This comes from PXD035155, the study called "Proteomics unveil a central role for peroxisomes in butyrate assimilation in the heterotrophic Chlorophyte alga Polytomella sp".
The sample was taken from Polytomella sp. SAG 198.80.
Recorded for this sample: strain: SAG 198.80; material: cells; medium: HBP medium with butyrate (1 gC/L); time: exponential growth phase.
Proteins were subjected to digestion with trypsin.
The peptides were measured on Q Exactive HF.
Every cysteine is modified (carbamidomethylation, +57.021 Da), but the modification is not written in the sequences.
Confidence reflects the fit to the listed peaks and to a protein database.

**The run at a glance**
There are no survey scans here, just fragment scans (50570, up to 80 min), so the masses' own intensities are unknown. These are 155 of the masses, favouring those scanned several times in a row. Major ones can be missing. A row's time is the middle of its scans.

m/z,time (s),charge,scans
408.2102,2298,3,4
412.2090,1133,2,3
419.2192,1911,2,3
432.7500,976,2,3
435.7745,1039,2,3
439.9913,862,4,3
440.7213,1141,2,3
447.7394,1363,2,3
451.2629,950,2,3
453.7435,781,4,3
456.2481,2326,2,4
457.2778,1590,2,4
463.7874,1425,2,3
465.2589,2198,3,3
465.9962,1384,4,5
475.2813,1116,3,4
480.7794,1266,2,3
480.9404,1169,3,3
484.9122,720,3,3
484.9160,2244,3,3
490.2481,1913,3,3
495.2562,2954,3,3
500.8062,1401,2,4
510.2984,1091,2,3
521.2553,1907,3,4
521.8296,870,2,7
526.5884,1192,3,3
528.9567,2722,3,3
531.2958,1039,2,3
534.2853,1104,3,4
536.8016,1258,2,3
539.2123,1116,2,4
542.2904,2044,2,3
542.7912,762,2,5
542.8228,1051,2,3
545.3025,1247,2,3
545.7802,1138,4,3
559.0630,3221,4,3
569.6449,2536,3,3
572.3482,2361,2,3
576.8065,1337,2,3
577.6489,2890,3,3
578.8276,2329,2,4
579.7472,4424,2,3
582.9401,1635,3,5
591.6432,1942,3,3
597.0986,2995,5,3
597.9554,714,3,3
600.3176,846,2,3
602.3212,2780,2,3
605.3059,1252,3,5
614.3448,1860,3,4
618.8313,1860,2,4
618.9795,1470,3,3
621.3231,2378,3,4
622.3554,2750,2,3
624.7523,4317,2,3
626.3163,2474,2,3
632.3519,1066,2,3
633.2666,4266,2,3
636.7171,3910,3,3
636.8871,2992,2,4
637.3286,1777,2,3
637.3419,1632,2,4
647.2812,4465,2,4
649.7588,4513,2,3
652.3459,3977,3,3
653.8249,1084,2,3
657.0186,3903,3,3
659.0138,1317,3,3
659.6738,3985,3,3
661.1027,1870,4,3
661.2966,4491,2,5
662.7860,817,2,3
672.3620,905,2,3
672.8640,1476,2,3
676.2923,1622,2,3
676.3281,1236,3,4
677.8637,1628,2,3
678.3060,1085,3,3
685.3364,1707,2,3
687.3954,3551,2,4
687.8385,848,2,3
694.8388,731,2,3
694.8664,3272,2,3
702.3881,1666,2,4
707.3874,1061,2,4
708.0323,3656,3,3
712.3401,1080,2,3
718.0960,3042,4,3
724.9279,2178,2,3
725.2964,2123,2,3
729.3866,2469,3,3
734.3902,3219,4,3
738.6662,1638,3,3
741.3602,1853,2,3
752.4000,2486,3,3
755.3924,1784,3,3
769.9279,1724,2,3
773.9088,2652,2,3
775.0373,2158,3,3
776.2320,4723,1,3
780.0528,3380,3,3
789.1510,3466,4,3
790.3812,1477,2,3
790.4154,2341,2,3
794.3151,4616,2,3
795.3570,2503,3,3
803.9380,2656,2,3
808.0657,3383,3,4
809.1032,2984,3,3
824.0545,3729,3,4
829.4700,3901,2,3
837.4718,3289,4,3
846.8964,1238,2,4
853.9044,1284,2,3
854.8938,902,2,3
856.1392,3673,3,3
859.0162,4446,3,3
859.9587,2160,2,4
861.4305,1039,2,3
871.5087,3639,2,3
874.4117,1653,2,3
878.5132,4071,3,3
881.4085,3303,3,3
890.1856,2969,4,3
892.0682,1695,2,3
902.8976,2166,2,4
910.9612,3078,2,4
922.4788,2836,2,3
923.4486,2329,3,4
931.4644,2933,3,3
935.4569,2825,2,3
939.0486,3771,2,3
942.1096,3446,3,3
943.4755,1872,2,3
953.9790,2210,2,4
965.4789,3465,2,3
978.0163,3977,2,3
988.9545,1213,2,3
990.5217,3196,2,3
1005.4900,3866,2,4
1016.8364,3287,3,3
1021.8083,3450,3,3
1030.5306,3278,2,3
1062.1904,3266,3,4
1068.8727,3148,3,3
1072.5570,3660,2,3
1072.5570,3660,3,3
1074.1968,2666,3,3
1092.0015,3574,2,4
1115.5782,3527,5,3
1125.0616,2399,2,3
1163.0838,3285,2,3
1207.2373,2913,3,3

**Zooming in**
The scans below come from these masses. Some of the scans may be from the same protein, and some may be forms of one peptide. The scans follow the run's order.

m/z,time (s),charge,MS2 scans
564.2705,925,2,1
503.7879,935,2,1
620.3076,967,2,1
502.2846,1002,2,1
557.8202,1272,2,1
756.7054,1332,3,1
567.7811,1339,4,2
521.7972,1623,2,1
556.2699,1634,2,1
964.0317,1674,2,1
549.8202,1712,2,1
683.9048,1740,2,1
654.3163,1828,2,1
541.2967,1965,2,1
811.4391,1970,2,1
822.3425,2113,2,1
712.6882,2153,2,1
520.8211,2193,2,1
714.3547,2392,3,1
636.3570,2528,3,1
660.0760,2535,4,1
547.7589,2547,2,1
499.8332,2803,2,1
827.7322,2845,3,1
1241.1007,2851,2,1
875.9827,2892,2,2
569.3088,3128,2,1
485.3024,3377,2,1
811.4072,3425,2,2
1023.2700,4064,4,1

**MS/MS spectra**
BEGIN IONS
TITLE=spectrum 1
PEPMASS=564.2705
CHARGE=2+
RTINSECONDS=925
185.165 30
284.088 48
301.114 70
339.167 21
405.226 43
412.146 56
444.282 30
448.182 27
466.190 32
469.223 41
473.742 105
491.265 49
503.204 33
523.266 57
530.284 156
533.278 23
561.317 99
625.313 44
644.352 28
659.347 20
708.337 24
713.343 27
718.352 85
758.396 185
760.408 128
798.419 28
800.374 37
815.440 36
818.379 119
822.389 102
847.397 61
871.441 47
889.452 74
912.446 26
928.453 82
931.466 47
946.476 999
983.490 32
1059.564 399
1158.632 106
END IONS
Possible peptides:
1. QLNM(ox)GVFM(ox)R 90%
Ions assigned: 339.167 b3-NH3 | 405.226 y3-CH4SO | 469.223 y3 | 561.317 y5-CH4SO | 625.313 y5 | 822.389 y7-CH4SO
Likely also present: EGDQVVIGECRPLSK/3 at m/z 562.95, with 444.282 y4 | 760.408 y6 | 889.452 y7 | 946.476 y8 | 1059.564 y9 | 1158.632 y10

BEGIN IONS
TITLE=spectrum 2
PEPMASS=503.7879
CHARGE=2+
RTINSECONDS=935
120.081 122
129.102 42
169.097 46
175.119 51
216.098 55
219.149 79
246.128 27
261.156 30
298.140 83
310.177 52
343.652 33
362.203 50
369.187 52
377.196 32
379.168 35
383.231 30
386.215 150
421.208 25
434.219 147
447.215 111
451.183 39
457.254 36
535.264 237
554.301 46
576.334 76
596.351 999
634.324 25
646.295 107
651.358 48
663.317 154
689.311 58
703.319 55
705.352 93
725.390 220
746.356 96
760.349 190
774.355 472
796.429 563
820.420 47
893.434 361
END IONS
Possible peptides:
1. LPAEPIPGGR 99%
Ions assigned: 175.119 y1 | 298.140 PAE internal | 369.187 y4-NH3 | 386.215 y4 | 596.351 y6 | 725.390 y7 | 796.429 y8

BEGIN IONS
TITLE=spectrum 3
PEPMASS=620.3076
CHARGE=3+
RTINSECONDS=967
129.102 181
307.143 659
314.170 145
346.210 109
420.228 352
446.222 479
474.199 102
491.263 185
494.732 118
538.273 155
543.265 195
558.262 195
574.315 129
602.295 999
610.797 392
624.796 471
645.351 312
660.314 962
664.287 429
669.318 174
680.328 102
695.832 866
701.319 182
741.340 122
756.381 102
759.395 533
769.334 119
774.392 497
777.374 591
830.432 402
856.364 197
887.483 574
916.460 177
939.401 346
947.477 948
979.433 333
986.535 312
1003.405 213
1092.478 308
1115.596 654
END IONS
Possible peptides:
1. ANDSNEIEVIEAKPSDK 90%
Ions assigned: 129.102 y1-H2O | 314.170 y6-H2O 2+ | 446.222 y4 | 574.315 y5 | 645.351 y6 | 756.381 y7-H2O | 774.392 y7 | 887.483 y8 | 986.535 y9 | 1115.596 y10

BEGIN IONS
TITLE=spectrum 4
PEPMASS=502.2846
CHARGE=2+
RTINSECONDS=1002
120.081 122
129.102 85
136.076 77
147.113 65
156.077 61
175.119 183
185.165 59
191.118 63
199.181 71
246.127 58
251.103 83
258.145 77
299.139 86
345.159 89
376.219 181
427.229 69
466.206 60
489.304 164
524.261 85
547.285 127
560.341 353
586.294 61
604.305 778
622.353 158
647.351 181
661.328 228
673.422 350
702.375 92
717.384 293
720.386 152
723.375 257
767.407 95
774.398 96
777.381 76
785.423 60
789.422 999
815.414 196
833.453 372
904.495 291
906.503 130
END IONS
Possible peptides:
1. VACLALGATK 99%
Ions assigned: 129.102 y1-H2O | 147.113 y1 | 345.159 ACL internal | 376.219 y4 | 489.304 y5 | 560.341 y6 | 673.422 y7 | 833.453 y8 | 904.495 y9

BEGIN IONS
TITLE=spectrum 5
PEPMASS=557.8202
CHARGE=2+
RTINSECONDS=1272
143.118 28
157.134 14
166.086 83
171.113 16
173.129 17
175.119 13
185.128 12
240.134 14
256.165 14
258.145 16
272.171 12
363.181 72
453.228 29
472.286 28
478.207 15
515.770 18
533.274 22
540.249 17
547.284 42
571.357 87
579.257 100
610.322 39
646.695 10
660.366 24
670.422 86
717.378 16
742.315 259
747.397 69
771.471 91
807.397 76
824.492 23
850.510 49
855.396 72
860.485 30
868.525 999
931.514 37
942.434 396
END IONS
Possible peptides:
1. VM(ox)PTVVSIPR 99%
Ions assigned: 175.119 y1 | 272.171 y2 | 472.286 y4 | 571.357 y5 | 670.422 y6 | 771.471 y7 | 850.510 y8-H2O | 868.525 y8

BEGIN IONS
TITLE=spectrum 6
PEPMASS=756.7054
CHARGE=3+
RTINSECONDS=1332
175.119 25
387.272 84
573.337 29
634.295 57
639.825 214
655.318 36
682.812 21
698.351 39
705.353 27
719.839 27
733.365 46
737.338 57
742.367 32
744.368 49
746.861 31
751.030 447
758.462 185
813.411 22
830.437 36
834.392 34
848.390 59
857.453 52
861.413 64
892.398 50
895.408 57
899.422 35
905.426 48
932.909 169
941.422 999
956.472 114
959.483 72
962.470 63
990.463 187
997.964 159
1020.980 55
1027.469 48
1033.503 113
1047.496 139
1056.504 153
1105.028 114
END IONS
Possible peptides:
1. RAENYVQEYREQEADLVR 99%
Ions assigned: 175.119 y1 | 387.272 y3 | 573.337 y5 | 634.295 b5 | 639.825 y10 2+ | 655.318 b10 2+ | 719.839 b11 2+ | 733.365 b6 | 751.030 p-NH3 3+ | 813.411 y7-NH3 | 830.437 y7 | 848.390 b13 2+ | 932.909 b15-NH3 2+ | 941.422 b15 2+ | 956.472 y15 2+ | 959.483 y8 | 962.470 a8 | 990.463 b8 | 997.964 b16 2+ | 1020.980 y16 2+ | 1047.496 b17 2+ | 1056.504 y17 2+

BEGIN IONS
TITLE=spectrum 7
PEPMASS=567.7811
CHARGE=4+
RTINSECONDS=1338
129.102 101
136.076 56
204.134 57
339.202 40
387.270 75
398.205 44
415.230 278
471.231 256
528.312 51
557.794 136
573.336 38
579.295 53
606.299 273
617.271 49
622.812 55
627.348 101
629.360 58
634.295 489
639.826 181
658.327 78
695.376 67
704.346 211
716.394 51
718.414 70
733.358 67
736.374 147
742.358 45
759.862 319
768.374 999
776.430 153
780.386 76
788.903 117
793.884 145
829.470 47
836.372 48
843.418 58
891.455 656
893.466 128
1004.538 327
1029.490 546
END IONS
Same neutral mass as scan 6, at another charge and at about the same time. Shared peaks include scan 6's b5, b6, y3, y5 and y10 2+.
Possible peptides:
1. RAENYVQEYREQEADLVR 90%
Ions assigned: 136.076 imm(Y) | 387.270 y3 | 471.231 b4 | 573.336 y5 | 606.299 a5 | 617.271 b5-NH3 | 634.295 b5 | 639.826 y10 2+ | 704.346 y11 2+ | 733.358 b6 | 759.862 y12-NH3 2+ | 768.374 y12 2+ | 843.418 b7-H2O

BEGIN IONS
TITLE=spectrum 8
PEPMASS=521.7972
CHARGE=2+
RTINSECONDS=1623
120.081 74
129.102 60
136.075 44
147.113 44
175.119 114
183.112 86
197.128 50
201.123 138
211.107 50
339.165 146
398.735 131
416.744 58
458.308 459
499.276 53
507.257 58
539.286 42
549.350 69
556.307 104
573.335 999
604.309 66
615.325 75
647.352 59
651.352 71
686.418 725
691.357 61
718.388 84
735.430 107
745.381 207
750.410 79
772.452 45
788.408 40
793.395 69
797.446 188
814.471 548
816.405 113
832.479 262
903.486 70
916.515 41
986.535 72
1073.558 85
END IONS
Possible peptides:
1. EVQIN(deam)GLIR 99%
Ions assigned: 175.119 y1 | 201.123 a2 | 211.107 b2-H2O | 339.165 b3-H2O | 458.308 y4 | 556.307 y5-NH3 | 573.335 y5 | 686.418 y6 | 797.446 y7-NH3 | 814.471 y7

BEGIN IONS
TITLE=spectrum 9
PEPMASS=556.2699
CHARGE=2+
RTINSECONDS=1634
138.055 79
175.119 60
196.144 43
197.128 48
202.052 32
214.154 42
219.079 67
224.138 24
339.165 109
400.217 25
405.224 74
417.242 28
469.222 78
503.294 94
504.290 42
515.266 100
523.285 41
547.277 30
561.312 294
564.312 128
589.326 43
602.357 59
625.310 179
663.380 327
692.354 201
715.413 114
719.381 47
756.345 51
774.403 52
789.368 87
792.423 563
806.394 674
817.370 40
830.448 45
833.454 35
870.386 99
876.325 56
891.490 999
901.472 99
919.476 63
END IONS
Possible peptides:
1. QLNMGVFM(ox)R 90%
Ions assigned: 175.119 y1 | 214.154 a2 | 224.138 b2-H2O | 339.165 b3-NH3 | 405.224 y3-CH4SO | 469.222 y3 | 504.290 y4-CH4SO | 561.312 y5-CH4SO | 625.310 y5 | 692.354 y6-CH4SO | 756.345 y6 | 806.394 y7-CH4SO | 870.386 y7 | 919.476 y8-CH4SO

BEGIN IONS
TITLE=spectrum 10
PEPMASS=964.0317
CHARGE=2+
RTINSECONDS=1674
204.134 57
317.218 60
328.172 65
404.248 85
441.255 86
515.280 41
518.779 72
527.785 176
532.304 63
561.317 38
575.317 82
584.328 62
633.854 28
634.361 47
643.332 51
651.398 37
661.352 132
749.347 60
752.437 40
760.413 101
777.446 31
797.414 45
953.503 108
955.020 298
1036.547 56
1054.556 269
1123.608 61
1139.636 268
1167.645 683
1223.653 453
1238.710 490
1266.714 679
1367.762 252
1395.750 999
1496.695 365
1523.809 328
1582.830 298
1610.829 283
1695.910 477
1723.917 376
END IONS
Possible peptides:
1. GNRIPLTSNTIVEQSLGK 99%
Ions assigned: 204.134 y2 | 317.218 y3 | 328.172 b3 | 404.248 y4 | 441.255 b4 | 515.280 y5-NH3 | 518.779 b10-H2O 2+ | 527.785 b10 2+ | 532.304 y5 | 575.317 b11-H2O 2+ | 584.328 b11 2+ | 633.854 b12 2+ | 634.361 b6-NH3 | 643.332 y6-H2O | 651.398 b6 | 661.352 y6 | 752.437 b7 | 760.413 y7 | 797.414 b15-NH3 2+ | 953.503 b9 | 955.020 p-H2O 2+ | 1036.547 b10-H2O | 1054.556 b10 | 1167.645 b11 | 1238.710 a12 | 1266.714 b12 | 1367.762 a13 | 1395.750 b13 | 1523.809 b14 | 1582.830 y15-NH3 | 1610.829 b15 | 1723.917 b16

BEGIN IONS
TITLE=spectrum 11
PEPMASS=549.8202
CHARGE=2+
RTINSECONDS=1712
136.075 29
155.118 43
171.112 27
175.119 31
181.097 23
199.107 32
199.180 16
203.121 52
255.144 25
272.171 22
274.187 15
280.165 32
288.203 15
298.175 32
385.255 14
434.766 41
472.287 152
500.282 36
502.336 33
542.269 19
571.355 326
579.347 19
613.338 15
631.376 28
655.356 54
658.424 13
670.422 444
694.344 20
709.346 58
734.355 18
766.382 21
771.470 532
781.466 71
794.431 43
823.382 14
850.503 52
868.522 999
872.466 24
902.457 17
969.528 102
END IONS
Relative to scan 5, this peptide measures about 16.00 Da lighter. Recurring here: that scan's y1, y2, y4, y5, y6, y7 and y8.
Possible peptides:
1. VMPTVVSIPR 99%
Ions assigned: 171.112 PT-CO internal | 175.119 y1 | 181.097 PT-H2O internal | 199.107 PT internal | 203.121 a2 | 255.144 y2-NH3 | 272.171 y2 | 280.165 PTV-H2O internal | 298.175 PTV internal | 385.255 y3 | 434.766 y8 2+ | 472.287 y4 | 500.282 y9 2+ | 571.355 y5 | 670.422 y6 | 771.470 y7 | 868.522 y8

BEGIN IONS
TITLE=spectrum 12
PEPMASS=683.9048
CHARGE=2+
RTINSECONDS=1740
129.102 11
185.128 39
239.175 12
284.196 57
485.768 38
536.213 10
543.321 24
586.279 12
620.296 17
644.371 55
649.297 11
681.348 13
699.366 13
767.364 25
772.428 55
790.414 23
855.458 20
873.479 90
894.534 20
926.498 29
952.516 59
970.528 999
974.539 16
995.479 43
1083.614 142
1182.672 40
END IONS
Possible peptides:
1. LAVLPTQTSALPR 99%
Ions assigned: 185.128 b2 | 284.196 b3 | 485.768 y9 2+ | 543.321 y5 | 586.279 PTQTSA internal | 644.371 y6 | 772.428 y7 | 855.458 y8-H2O | 873.479 y8 | 952.516 y9-H2O | 970.528 y9 | 1083.614 y10 | 1182.672 y11

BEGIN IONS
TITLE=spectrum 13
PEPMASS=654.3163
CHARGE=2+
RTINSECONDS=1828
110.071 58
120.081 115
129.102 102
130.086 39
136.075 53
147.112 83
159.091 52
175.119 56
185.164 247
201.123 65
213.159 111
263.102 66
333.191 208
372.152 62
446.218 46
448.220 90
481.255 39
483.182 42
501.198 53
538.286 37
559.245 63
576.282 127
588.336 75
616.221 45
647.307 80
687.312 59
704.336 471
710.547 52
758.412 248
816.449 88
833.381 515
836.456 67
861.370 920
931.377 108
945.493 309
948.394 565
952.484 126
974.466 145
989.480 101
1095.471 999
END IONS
Possible peptides:
1. LVFDEGAQDWK 99%
Ions assigned: 120.081 imm(F) | 129.102 y1-H2O | 130.086 y1-NH3 | 147.112 y1 | 159.091 imm(W) | 185.164 a2 | 213.159 b2 | 263.102 FD internal | 333.191 y2 | 372.152 GAQD internal | 448.220 y3 | 559.245 y4-NH3 | 576.282 y4 | 647.307 y5 | 687.312 y6-NH3 | 704.336 y6 | 833.381 y7 | 931.377 y8-NH3 | 948.394 y8 | 1095.471 y9

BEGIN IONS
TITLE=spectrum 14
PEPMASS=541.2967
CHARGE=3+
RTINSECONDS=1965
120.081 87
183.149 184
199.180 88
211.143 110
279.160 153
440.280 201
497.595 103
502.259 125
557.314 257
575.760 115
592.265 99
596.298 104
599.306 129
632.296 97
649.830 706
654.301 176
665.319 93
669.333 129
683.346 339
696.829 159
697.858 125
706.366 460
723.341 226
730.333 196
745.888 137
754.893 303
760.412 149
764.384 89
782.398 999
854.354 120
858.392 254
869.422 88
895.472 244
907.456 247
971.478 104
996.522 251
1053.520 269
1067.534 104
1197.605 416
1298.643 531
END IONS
Possible peptides:
1. IPLTSNTIVEQSLGK + a sodium ion in place of a proton (+21.982 Da) (site open) 90%
Ions assigned: 183.149 a2 | 211.143 b2 | 599.306 y11 2+ | 649.830 y12 2+ | 665.319 y6-H2O | 683.346 y6 | 697.858 y13-NH3 2+ | 706.366 y13 2+ | 745.888 y14-H2O 2+ | 754.893 y14 2+ | 764.384 y7-H2O | 782.398 y7 | 895.472 y8 | 996.522 y9 | 1197.605 y11 | 1298.643 y12

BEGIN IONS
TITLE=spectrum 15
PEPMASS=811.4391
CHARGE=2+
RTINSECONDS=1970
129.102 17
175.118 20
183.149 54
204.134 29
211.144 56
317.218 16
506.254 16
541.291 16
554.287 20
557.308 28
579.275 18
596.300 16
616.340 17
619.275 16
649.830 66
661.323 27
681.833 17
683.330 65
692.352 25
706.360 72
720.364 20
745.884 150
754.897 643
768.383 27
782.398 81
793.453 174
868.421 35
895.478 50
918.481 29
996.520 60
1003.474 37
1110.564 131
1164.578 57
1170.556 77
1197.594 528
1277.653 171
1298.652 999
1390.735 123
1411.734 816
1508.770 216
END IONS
Same neutral mass as scan 14, in a different charge state and at about the same time. Shared peaks include scan 14's y7, y8, y9, y11, y12, y12 2+, y13 2+ and y14 2+.
Possible peptides:
1. IPLTSNTIVEQSLGK + a sodium ion in place of a proton (+21.982 Da) (site open) 90%
Ions assigned: 129.102 y1-H2O | 183.149 a2 | 204.134 y2 | 211.144 b2 | 317.218 y3 | 649.830 y12 2+ | 683.330 y6 | 706.360 y13 2+ | 745.884 y14-H2O 2+ | 754.897 y14 2+ | 782.398 y7 | 895.478 y8 | 996.520 y9 | 1110.564 y10 | 1197.594 y11 | 1298.652 y12 | 1411.734 y13 | 1508.770 y14

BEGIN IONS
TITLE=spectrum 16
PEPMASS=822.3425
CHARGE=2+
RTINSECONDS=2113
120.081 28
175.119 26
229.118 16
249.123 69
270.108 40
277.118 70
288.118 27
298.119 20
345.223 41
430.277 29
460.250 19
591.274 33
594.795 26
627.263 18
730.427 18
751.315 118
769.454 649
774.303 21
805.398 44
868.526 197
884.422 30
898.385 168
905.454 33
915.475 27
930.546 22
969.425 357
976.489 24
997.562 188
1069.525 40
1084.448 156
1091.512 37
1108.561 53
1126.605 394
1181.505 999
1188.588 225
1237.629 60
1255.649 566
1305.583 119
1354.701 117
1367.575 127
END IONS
Possible peptides:
1. FEADPDAFCMDAVR 99%
Ions assigned: 120.081 imm(F) | 175.119 y1 | 249.123 a2 | 277.118 b2 | 345.223 y3 | 460.250 y4 | 751.315 y6 | 898.385 y7 | 969.425 y8 | 1084.448 y9 | 1181.505 y10 | 1367.575 y12

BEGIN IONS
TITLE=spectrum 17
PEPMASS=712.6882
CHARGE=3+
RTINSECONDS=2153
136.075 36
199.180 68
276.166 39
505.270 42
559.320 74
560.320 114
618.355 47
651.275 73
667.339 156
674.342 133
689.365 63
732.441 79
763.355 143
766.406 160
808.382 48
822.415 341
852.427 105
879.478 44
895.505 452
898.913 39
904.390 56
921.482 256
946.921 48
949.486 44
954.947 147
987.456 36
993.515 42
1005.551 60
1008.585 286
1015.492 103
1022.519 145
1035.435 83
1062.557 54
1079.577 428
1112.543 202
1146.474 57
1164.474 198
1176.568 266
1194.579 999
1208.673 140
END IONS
Possible peptides:
1. VVCGLASSGPSQNLVSTFANK 60%
Ions assigned: 667.339 y6 | 766.406 y7 | 852.427 y17-NH3 2+ | 879.478 y8 | 1015.492 b11

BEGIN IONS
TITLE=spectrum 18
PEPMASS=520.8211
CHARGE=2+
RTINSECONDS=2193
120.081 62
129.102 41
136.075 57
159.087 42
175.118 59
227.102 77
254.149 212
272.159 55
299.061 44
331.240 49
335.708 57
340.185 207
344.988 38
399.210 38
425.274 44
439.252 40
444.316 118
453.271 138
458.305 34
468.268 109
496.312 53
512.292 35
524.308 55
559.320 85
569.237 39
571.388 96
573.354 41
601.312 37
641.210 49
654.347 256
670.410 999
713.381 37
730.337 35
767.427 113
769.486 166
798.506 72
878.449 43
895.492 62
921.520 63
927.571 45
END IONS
Possible peptides:
1. ASLVPELLAK 99%
Ions assigned: 129.102 y1-H2O | 227.102 PE internal | 254.149 b3-H2O | 272.159 b3 | 335.708 y6 2+ | 340.185 PEL internal | 439.252 LVPE internal | 444.316 y4 | 453.271 PELL internal | 524.308 PELLA internal | 573.354 y5 | 670.410 y6

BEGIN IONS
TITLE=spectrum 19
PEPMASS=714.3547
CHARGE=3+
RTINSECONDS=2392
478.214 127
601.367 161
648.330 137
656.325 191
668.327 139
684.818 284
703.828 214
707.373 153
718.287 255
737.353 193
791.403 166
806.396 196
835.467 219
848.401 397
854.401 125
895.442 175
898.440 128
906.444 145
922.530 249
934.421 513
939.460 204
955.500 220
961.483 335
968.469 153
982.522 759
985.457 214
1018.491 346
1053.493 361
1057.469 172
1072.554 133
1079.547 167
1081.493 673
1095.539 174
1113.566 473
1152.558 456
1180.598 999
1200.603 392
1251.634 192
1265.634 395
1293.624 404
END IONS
Possible peptides:
1. VAAENALGGEFVLIQEGAHGH + a sodium ion in place of a proton (+21.982 Da) (site open) 40%
Ions assigned: 478.214 y5 | 718.287 y7-NH3 | 848.401 y8 | 934.421 b10 | 961.483 y9 | 1053.493 a11 | 1081.493 b11 | 1293.624 b13

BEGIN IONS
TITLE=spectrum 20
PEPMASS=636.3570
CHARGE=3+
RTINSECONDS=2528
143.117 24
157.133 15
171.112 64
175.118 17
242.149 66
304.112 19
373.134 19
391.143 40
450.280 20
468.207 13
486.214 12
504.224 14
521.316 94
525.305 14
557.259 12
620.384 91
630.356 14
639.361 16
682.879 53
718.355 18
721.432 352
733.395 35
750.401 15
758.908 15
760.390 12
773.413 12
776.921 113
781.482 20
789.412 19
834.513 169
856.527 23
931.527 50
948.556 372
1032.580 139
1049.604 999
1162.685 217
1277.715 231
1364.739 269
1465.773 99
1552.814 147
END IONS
Possible peptides:
1. VAALSTSDITNLTVAFKR 99%
Ions assigned: 143.117 a2 | 171.112 b2 | 175.118 y1 | 242.149 b3 | 304.112 TSD internal | 391.143 STSD internal | 450.280 y3 | 521.316 y4 | 525.305 y9 2+ | 620.384 y5 | 630.356 p-H2O 3+ | 639.361 y11 2+ | 682.879 y12 2+ | 721.432 y6 | 733.395 y13 2+ | 776.921 y14 2+ | 834.513 y7 | 931.527 y8-NH3 | 948.556 y8 | 1032.580 y9-NH3 | 1049.604 y9 | 1162.685 y10 | 1277.715 y11 | 1364.739 y12 | 1552.814 y14

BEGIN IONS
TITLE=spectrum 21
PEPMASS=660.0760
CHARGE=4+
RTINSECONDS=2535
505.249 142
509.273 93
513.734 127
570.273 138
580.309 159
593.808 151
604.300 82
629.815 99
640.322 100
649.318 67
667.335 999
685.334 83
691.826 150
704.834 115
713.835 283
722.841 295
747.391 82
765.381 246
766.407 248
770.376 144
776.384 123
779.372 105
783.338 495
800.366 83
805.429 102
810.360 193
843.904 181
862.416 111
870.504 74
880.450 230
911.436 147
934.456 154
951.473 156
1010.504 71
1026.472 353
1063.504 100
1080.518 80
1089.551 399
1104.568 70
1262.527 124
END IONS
Possible peptides:
1. RANYYDKDLFTGIEANVSANFTK 99%
Ions assigned: 505.249 b4 | 509.273 y4 | 513.734 b8 2+ | 570.273 b9 2+ | 580.309 y5 | 649.318 y6-H2O | 667.335 y6 | 685.334 b11-H2O 2+ | 713.835 b12-H2O 2+ | 722.841 b12 2+ | 766.407 y7 | 770.376 b13-H2O 2+ | 779.372 b13 2+ | 783.338 b6 | 843.904 b14 2+ | 880.450 y8 | 911.436 b7 | 934.456 y9-NH3 | 951.473 y9 | 1026.472 b8 | 1063.504 y10-NH3 | 1080.518 y10

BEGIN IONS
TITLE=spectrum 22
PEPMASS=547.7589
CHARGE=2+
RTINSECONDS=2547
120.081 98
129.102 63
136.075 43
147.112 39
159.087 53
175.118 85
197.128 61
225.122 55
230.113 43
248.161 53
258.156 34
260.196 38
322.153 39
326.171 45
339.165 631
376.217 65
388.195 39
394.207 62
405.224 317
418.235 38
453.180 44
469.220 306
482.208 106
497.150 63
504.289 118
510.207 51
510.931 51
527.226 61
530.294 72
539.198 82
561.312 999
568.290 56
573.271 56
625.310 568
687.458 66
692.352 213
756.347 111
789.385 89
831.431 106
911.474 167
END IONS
Against scan 9, this peptide measures about 17.02 Da lighter. Recurring here: scan 9's y1, y3, y5 and y6.
Possible peptides:
1. (pyro)-QLNMGVFM(ox)R 99%
Ions assigned: 120.081 imm(F) | 175.118 y1 | 197.128 a2 | 225.122 b2 | 258.156 y2-CH4SO | 322.153 y2 | 339.165 b3 | 405.224 y3-CH4SO | 453.180 b4-NH3 | 469.220 y3 | 504.289 y4-CH4SO | 527.226 b5 | 561.312 y5-CH4SO | 568.290 y4 | 625.310 y5 | 692.352 y6-CH4SO | 756.347 y6

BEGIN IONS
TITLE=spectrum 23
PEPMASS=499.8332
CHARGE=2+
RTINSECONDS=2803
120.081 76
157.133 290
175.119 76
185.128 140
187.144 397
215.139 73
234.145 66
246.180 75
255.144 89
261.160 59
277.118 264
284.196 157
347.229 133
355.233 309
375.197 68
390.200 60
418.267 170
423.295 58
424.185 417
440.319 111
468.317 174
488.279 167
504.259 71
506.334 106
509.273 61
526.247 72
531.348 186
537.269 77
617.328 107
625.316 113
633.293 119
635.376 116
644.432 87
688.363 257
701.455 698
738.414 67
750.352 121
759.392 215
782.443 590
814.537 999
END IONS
Possible peptides:
1. AILGLLALSK 99%
Ions assigned: 157.133 a2 | 185.128 b2 | 234.145 y2 | 284.196 ILG internal | 347.229 y3 | 355.233 b4 | 418.267 y4 | 440.319 a5 | 468.317 b5 | 531.348 y5 | 644.432 y6 | 701.455 y7 | 814.537 y8
Likely also present: LEDPAVLAAELAER/3 at m/z 499.60, with 175.119 y1 | 375.197 y3 | 488.279 y4 | 526.247 b5 | 617.328 y5 | 625.316 b6 | 688.363 y6

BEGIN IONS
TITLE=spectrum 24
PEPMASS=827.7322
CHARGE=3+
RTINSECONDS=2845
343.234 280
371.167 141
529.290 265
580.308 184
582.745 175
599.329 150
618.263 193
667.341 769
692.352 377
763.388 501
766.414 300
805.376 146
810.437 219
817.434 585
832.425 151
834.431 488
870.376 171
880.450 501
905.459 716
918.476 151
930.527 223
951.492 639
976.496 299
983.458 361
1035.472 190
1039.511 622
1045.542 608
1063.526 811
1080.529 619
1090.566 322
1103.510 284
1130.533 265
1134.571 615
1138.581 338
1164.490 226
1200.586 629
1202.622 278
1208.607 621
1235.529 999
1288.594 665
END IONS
Against scan 21, this peptide measures about 156.10 Da lighter. The peaks in common include scan 21's y5, y6, y7, y8, y9 and y10. Moved by the same mass: scan 21's b8 to 870.376 (b7 here).
Possible peptides:
1. ANYYDKDLFTGIEANVSANFTK 90%
Ions assigned: 580.308 y5 | 667.341 y6 | 766.414 y7 | 870.376 b7 | 880.450 y8 | 951.492 y9 | 976.496 y18-H2O 2+ | 983.458 b8 | 1035.472 b19-NH3 2+ | 1063.526 y10-NH3 | 1080.529 y10 | 1130.533 b9 | 1288.594 b11
Likely also present: APHSPDSEVDEAIASAAAAYPAWR/3 at m/z 828.06, with 529.290 y4 | 692.352 y5 | 763.388 y6 | 834.431 y7 | 1134.571 y11 | 1164.490 b11 | 1235.529 b12

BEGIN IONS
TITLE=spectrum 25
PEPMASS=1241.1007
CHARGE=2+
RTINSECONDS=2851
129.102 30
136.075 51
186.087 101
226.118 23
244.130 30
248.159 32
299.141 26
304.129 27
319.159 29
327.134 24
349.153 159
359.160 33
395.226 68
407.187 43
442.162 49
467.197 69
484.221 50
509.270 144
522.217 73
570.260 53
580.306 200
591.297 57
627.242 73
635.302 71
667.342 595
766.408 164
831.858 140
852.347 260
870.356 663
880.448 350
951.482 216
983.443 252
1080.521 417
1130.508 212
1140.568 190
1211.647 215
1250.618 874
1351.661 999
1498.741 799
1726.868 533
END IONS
Same neutral mass as scan 24, at another charge and at about the same time. Recurring here: that scan's b8, b9, y5, y6, y7, y8, y9 and y10.
Possible peptides:
1. ANYYDKDLFTGIEANVSANFTK 99%
Ions assigned: 129.102 y1-H2O | 136.075 imm(Y) | 186.087 b2 | 244.130 DK internal | 248.159 y2 | 327.134 YY internal | 349.153 b3 | 395.226 y3 | 407.187 YDK internal | 442.162 YYD internal | 509.270 y4 | 522.217 YDKD internal | 580.306 y5 | 627.242 b5 | 667.342 y6 | 766.408 y7 | 852.347 b7-H2O | 870.356 b7 | 880.448 y8 | 951.482 y9 | 983.443 b8 | 1080.521 y10 | 1130.508 b9 | 1250.618 y12 | 1351.661 y13 | 1498.741 y14 | 1726.868 y16

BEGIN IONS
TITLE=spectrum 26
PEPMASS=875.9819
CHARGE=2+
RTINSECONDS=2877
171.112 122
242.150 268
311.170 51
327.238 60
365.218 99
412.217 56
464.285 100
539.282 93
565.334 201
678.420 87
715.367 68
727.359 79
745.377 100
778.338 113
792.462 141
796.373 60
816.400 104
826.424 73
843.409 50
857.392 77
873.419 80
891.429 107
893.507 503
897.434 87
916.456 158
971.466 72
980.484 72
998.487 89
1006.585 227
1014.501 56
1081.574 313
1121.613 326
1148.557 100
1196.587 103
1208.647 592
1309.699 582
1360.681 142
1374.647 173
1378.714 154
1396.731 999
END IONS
Relative to scan 20, the neutral mass is about 156.10 Da lighter. The peaks in common include that scan's b2 and b3. Shifted by that mass: scan 20's y4 to 365.218 (y3 here), y5 to 464.285 (y4 here), y6 to 565.334 (y5 here), y7 to 678.420 (y6 here), y8 to 792.462 (y7 here).
Possible peptides:
1. VAALSTSDITNLTVAFK 99%
Ions assigned: 171.112 b2 | 242.150 b3 | 365.218 y3 | 464.285 y4 | 565.334 y5 | 678.420 y6 | 727.359 b8-H2O | 745.377 b8 | 792.462 y7 | 893.507 y8 | 1006.585 y9 | 1121.613 y10 | 1208.647 y11 | 1309.699 y12 | 1378.714 y13-H2O | 1396.731 y13

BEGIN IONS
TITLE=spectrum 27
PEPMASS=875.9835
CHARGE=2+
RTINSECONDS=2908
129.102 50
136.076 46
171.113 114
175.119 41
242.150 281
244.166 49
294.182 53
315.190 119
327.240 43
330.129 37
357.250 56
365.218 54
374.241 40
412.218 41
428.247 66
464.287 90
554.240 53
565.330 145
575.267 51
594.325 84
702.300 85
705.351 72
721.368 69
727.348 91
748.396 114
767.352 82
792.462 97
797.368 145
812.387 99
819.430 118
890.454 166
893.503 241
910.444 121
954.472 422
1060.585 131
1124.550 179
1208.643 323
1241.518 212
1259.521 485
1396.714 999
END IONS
Same precursor as scan 26. Recurring here: that scan's b3, y3, y4, y5, y7, y8, y11 and y13.
Possible peptides:
1. VAALSTSDITNLTVAFK 99%
Ions assigned: 129.102 y1-H2O | 171.113 b2 | 242.150 b3 | 294.182 y2 | 365.218 y3 | 428.247 NLTV internal | 464.287 y4 | 565.330 y5 | 727.348 b8-H2O | 792.462 y7 | 893.503 y8 | 1208.643 y11 | 1396.714 y13

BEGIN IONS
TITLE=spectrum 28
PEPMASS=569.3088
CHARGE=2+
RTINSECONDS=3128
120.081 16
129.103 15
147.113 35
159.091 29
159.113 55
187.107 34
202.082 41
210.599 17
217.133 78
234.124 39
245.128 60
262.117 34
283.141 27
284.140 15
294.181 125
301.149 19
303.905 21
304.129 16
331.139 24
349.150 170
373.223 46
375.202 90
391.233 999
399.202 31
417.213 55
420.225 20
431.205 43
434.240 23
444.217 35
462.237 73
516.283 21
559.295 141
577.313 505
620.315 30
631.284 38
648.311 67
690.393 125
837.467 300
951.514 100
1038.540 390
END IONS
Possible peptides:
1. VSNFLWPFK 99%
Ions assigned: 120.081 imm(F) | 129.103 y1-H2O | 147.113 y1 | 159.091 imm(W) | 159.113 a2 | 187.107 b2 | 202.082 SN internal | 217.133 PF-CO internal | 234.124 NF-CO internal | 245.128 PF internal | 262.117 NF internal | 283.141 b3-H2O | 284.140 WP internal | 294.181 y2 | 301.149 b3 | 331.139 SNF-H2O internal | 349.150 SNF internal | 373.223 y3-H2O | 375.202 NFL internal | 391.233 y3 | 431.205 WPF internal | 462.237 SNFL internal | 577.313 y4 | 690.393 y5 | 837.467 y6 | 951.514 y7 | 1038.540 y8

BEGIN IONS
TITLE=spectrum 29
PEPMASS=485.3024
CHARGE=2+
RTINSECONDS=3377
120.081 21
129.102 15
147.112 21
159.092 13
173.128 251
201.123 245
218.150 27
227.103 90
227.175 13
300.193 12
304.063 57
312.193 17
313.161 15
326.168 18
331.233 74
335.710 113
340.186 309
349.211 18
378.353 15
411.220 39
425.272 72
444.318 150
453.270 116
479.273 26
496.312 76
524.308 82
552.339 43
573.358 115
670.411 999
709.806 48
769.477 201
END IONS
Relative to scan 18, this peptide measures about 71.04 Da lighter. Shared peaks include scan 18's y4, y5, y6 and y6 2+. Shifted by that mass: scan 18's b3 to 201.123 (b2 here).
Possible peptides:
1. SLVPELLAK 99%
Ions assigned: 129.102 y1-H2O | 147.112 y1 | 173.128 a2 | 201.123 b2 | 218.150 y2 | 227.103 PE internal | 227.175 LL internal | 300.193 b3 | 326.168 VPE internal | 331.233 y3 | 335.710 y6 2+ | 340.186 PEL internal | 444.318 y4 | 453.270 PELL internal | 524.308 PELLA internal | 573.358 y5 | 670.411 y6 | 769.477 y7

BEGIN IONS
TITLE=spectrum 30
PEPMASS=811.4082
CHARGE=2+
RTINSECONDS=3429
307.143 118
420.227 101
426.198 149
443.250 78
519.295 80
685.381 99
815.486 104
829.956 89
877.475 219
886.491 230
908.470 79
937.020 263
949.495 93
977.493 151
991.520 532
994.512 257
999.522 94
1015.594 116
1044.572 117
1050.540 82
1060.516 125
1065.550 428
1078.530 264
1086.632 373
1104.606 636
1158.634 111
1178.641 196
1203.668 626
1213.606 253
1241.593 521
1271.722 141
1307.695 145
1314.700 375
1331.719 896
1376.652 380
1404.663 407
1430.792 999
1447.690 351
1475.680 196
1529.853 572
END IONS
Possible peptides: no confident match

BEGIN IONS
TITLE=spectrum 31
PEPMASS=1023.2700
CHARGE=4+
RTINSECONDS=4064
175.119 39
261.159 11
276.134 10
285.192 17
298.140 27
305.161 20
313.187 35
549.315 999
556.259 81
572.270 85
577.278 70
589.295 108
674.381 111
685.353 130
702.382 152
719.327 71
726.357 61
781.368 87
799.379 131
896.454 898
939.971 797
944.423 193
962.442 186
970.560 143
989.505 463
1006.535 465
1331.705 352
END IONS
Possible peptides:
1. AFQTFGFYPESIEAVIGAALVSPAEYSAEELKEVEAVK 60%
Ions assigned: 276.134 FQ internal | 298.140 PAE internal | 313.187 IGAA internal | 556.259 PESIE internal | 577.278 b5-H2O | 781.368 b7-H2O | 799.379 b7 | 896.454 y16 2+ | 939.971 y17 2+ | 944.423 b8-H2O | 962.442 b8 | 989.505 y18 2+ | 1331.705 y12

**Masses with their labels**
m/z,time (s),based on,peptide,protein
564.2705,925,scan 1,QLNM(ox)GVFM(ox)R,60S ribosomal protein L7 (A0A7S0YHE6)
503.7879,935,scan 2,LPAEPIPGGR,Ribosome biogenesis regulatory protein (A0A7S0V0R9)
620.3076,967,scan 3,ANDSNEIEVIEAKPSDK,Ribosome biogenesis regulatory protein (A0A7S0V0R9)
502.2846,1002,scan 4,VACLALGATK,Uncharacterized protein (A0A7S0UQX3)
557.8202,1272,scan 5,VM(ox)PTVVSIPR,Uncharacterized protein (A0A7S0UQX3)
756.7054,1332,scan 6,RAENYVQEYREQEADLVR,60S ribosomal protein L7 (A0A7S0YHE6)
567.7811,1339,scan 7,RAENYVQEYREQEADLVR,60S ribosomal protein L7 (A0A7S0YHE6)
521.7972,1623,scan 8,EVQIN(deam)GLIR,60S ribosomal protein L7 (A0A7S0YHE6)
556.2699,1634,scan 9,QLNMGVFM(ox)R,60S ribosomal protein L7 (A0A7S0YHE6)
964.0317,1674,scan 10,GNRIPLTSNTIVEQSLGK,60S ribosomal protein L7 (A0A7S0YHE6)
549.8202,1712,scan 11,VMPTVVSIPR,Uncharacterized protein (A0A7S0UQX3)
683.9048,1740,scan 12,LAVLPTQTSALPR,Ribosome biogenesis regulatory protein (A0A7S0V0R9)
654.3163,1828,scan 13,LVFDEGAQDWK,Ribosome biogenesis regulatory protein (A0A7S0V0R9)
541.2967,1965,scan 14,IPLTSNTIVEQSLGK + a sodium ion in place of a proton (+21.982 Da) (site open),60S ribosomal protein L7 (A0A7S0YHE6)
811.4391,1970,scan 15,IPLTSNTIVEQSLGK + a sodium ion in place of a proton (+21.982 Da) (site open),60S ribosomal protein L7 (A0A7S0YHE6)
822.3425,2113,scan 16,FEADPDAFCMDAVR,Ribosome biogenesis regulatory protein (A0A7S0V0R9)
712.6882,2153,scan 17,VVCGLASSGPSQNLVSTFANK (uncertain),"Uncharacterized protein (A0A7S0UQX3), if the peptide is right"
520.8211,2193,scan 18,ASLVPELLAK,60S ribosomal protein L7 (A0A7S0YHE6)
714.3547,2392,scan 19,VAAENALGGEFVLIQEGAHGH + a sodium ion in place of a proton (+21.982 Da) (site open) (only a guess),"Uncharacterized protein (A0A7S0UQX3), if the peptide is right"
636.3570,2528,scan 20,VAALSTSDITNLTVAFKR,Uncharacterized protein (A0A7S0UQX3)
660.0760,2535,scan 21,RANYYDKDLFTGIEANVSANFTK,Uncharacterized protein (A0A7S0UQX3)
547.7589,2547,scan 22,(pyro)-QLNMGVFM(ox)R,60S ribosomal protein L7 (A0A7S0YHE6)
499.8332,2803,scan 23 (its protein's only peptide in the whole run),AILGLLALSK,Uncharacterized protein (A0A7S0VT25) (rests on one peptide)
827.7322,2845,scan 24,ANYYDKDLFTGIEANVSANFTK,Uncharacterized protein (A0A7S0UQX3)
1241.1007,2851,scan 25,ANYYDKDLFTGIEANVSANFTK,Uncharacterized protein (A0A7S0UQX3)
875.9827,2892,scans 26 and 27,VAALSTSDITNLTVAFK,Uncharacterized protein (A0A7S0UQX3)
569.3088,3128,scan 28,VSNFLWPFK,60S ribosomal protein L7 (A0A7S0YHE6)
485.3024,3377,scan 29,SLVPELLAK,60S ribosomal protein L7 (A0A7S0YHE6)
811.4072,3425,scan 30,not assigned,-
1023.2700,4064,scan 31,AFQTFGFYPESIEAVIGAALVSPAEYSAEELKEVEAVK (uncertain),"Uncharacterized protein (A0A7S0UQX3), if the peptide is right"

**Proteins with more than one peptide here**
- Scans 1, 6, 7, 8, 9, 10, 14, 15, 18, 22, 28 and 29: 8 peptides of 60S ribosomal protein L7 (PPAR00522_LOCUS6996, A0A7S0YHE6, Polytomella parva). These scans cover residues 2-11, 44-61, 107-115, 155-172, 195-203 and 228-236 of its 239 residues.
- Scans 2, 3, 12, 13 and 16: 5 peptides of Ribosome biogenesis regulatory protein (PPAR00522_LOCUS7694, A0A7S0V0R9, Polytomella parva). These scans cover residues 49-62, 75-97, 127-137 and 145-161 of its 316 residues.
- Scans 4, 5, 11, 20, 21, 24, 25, 26 and 27: 6 peptides of Uncharacterized protein (PPAR00522_LOCUS3193, A0A7S0UQX3, Polytomella parva). These scans cover residues 46-55, 57-66 and 132-171 of its 325 residues. Scans 17, 19 and 31 may belong here too.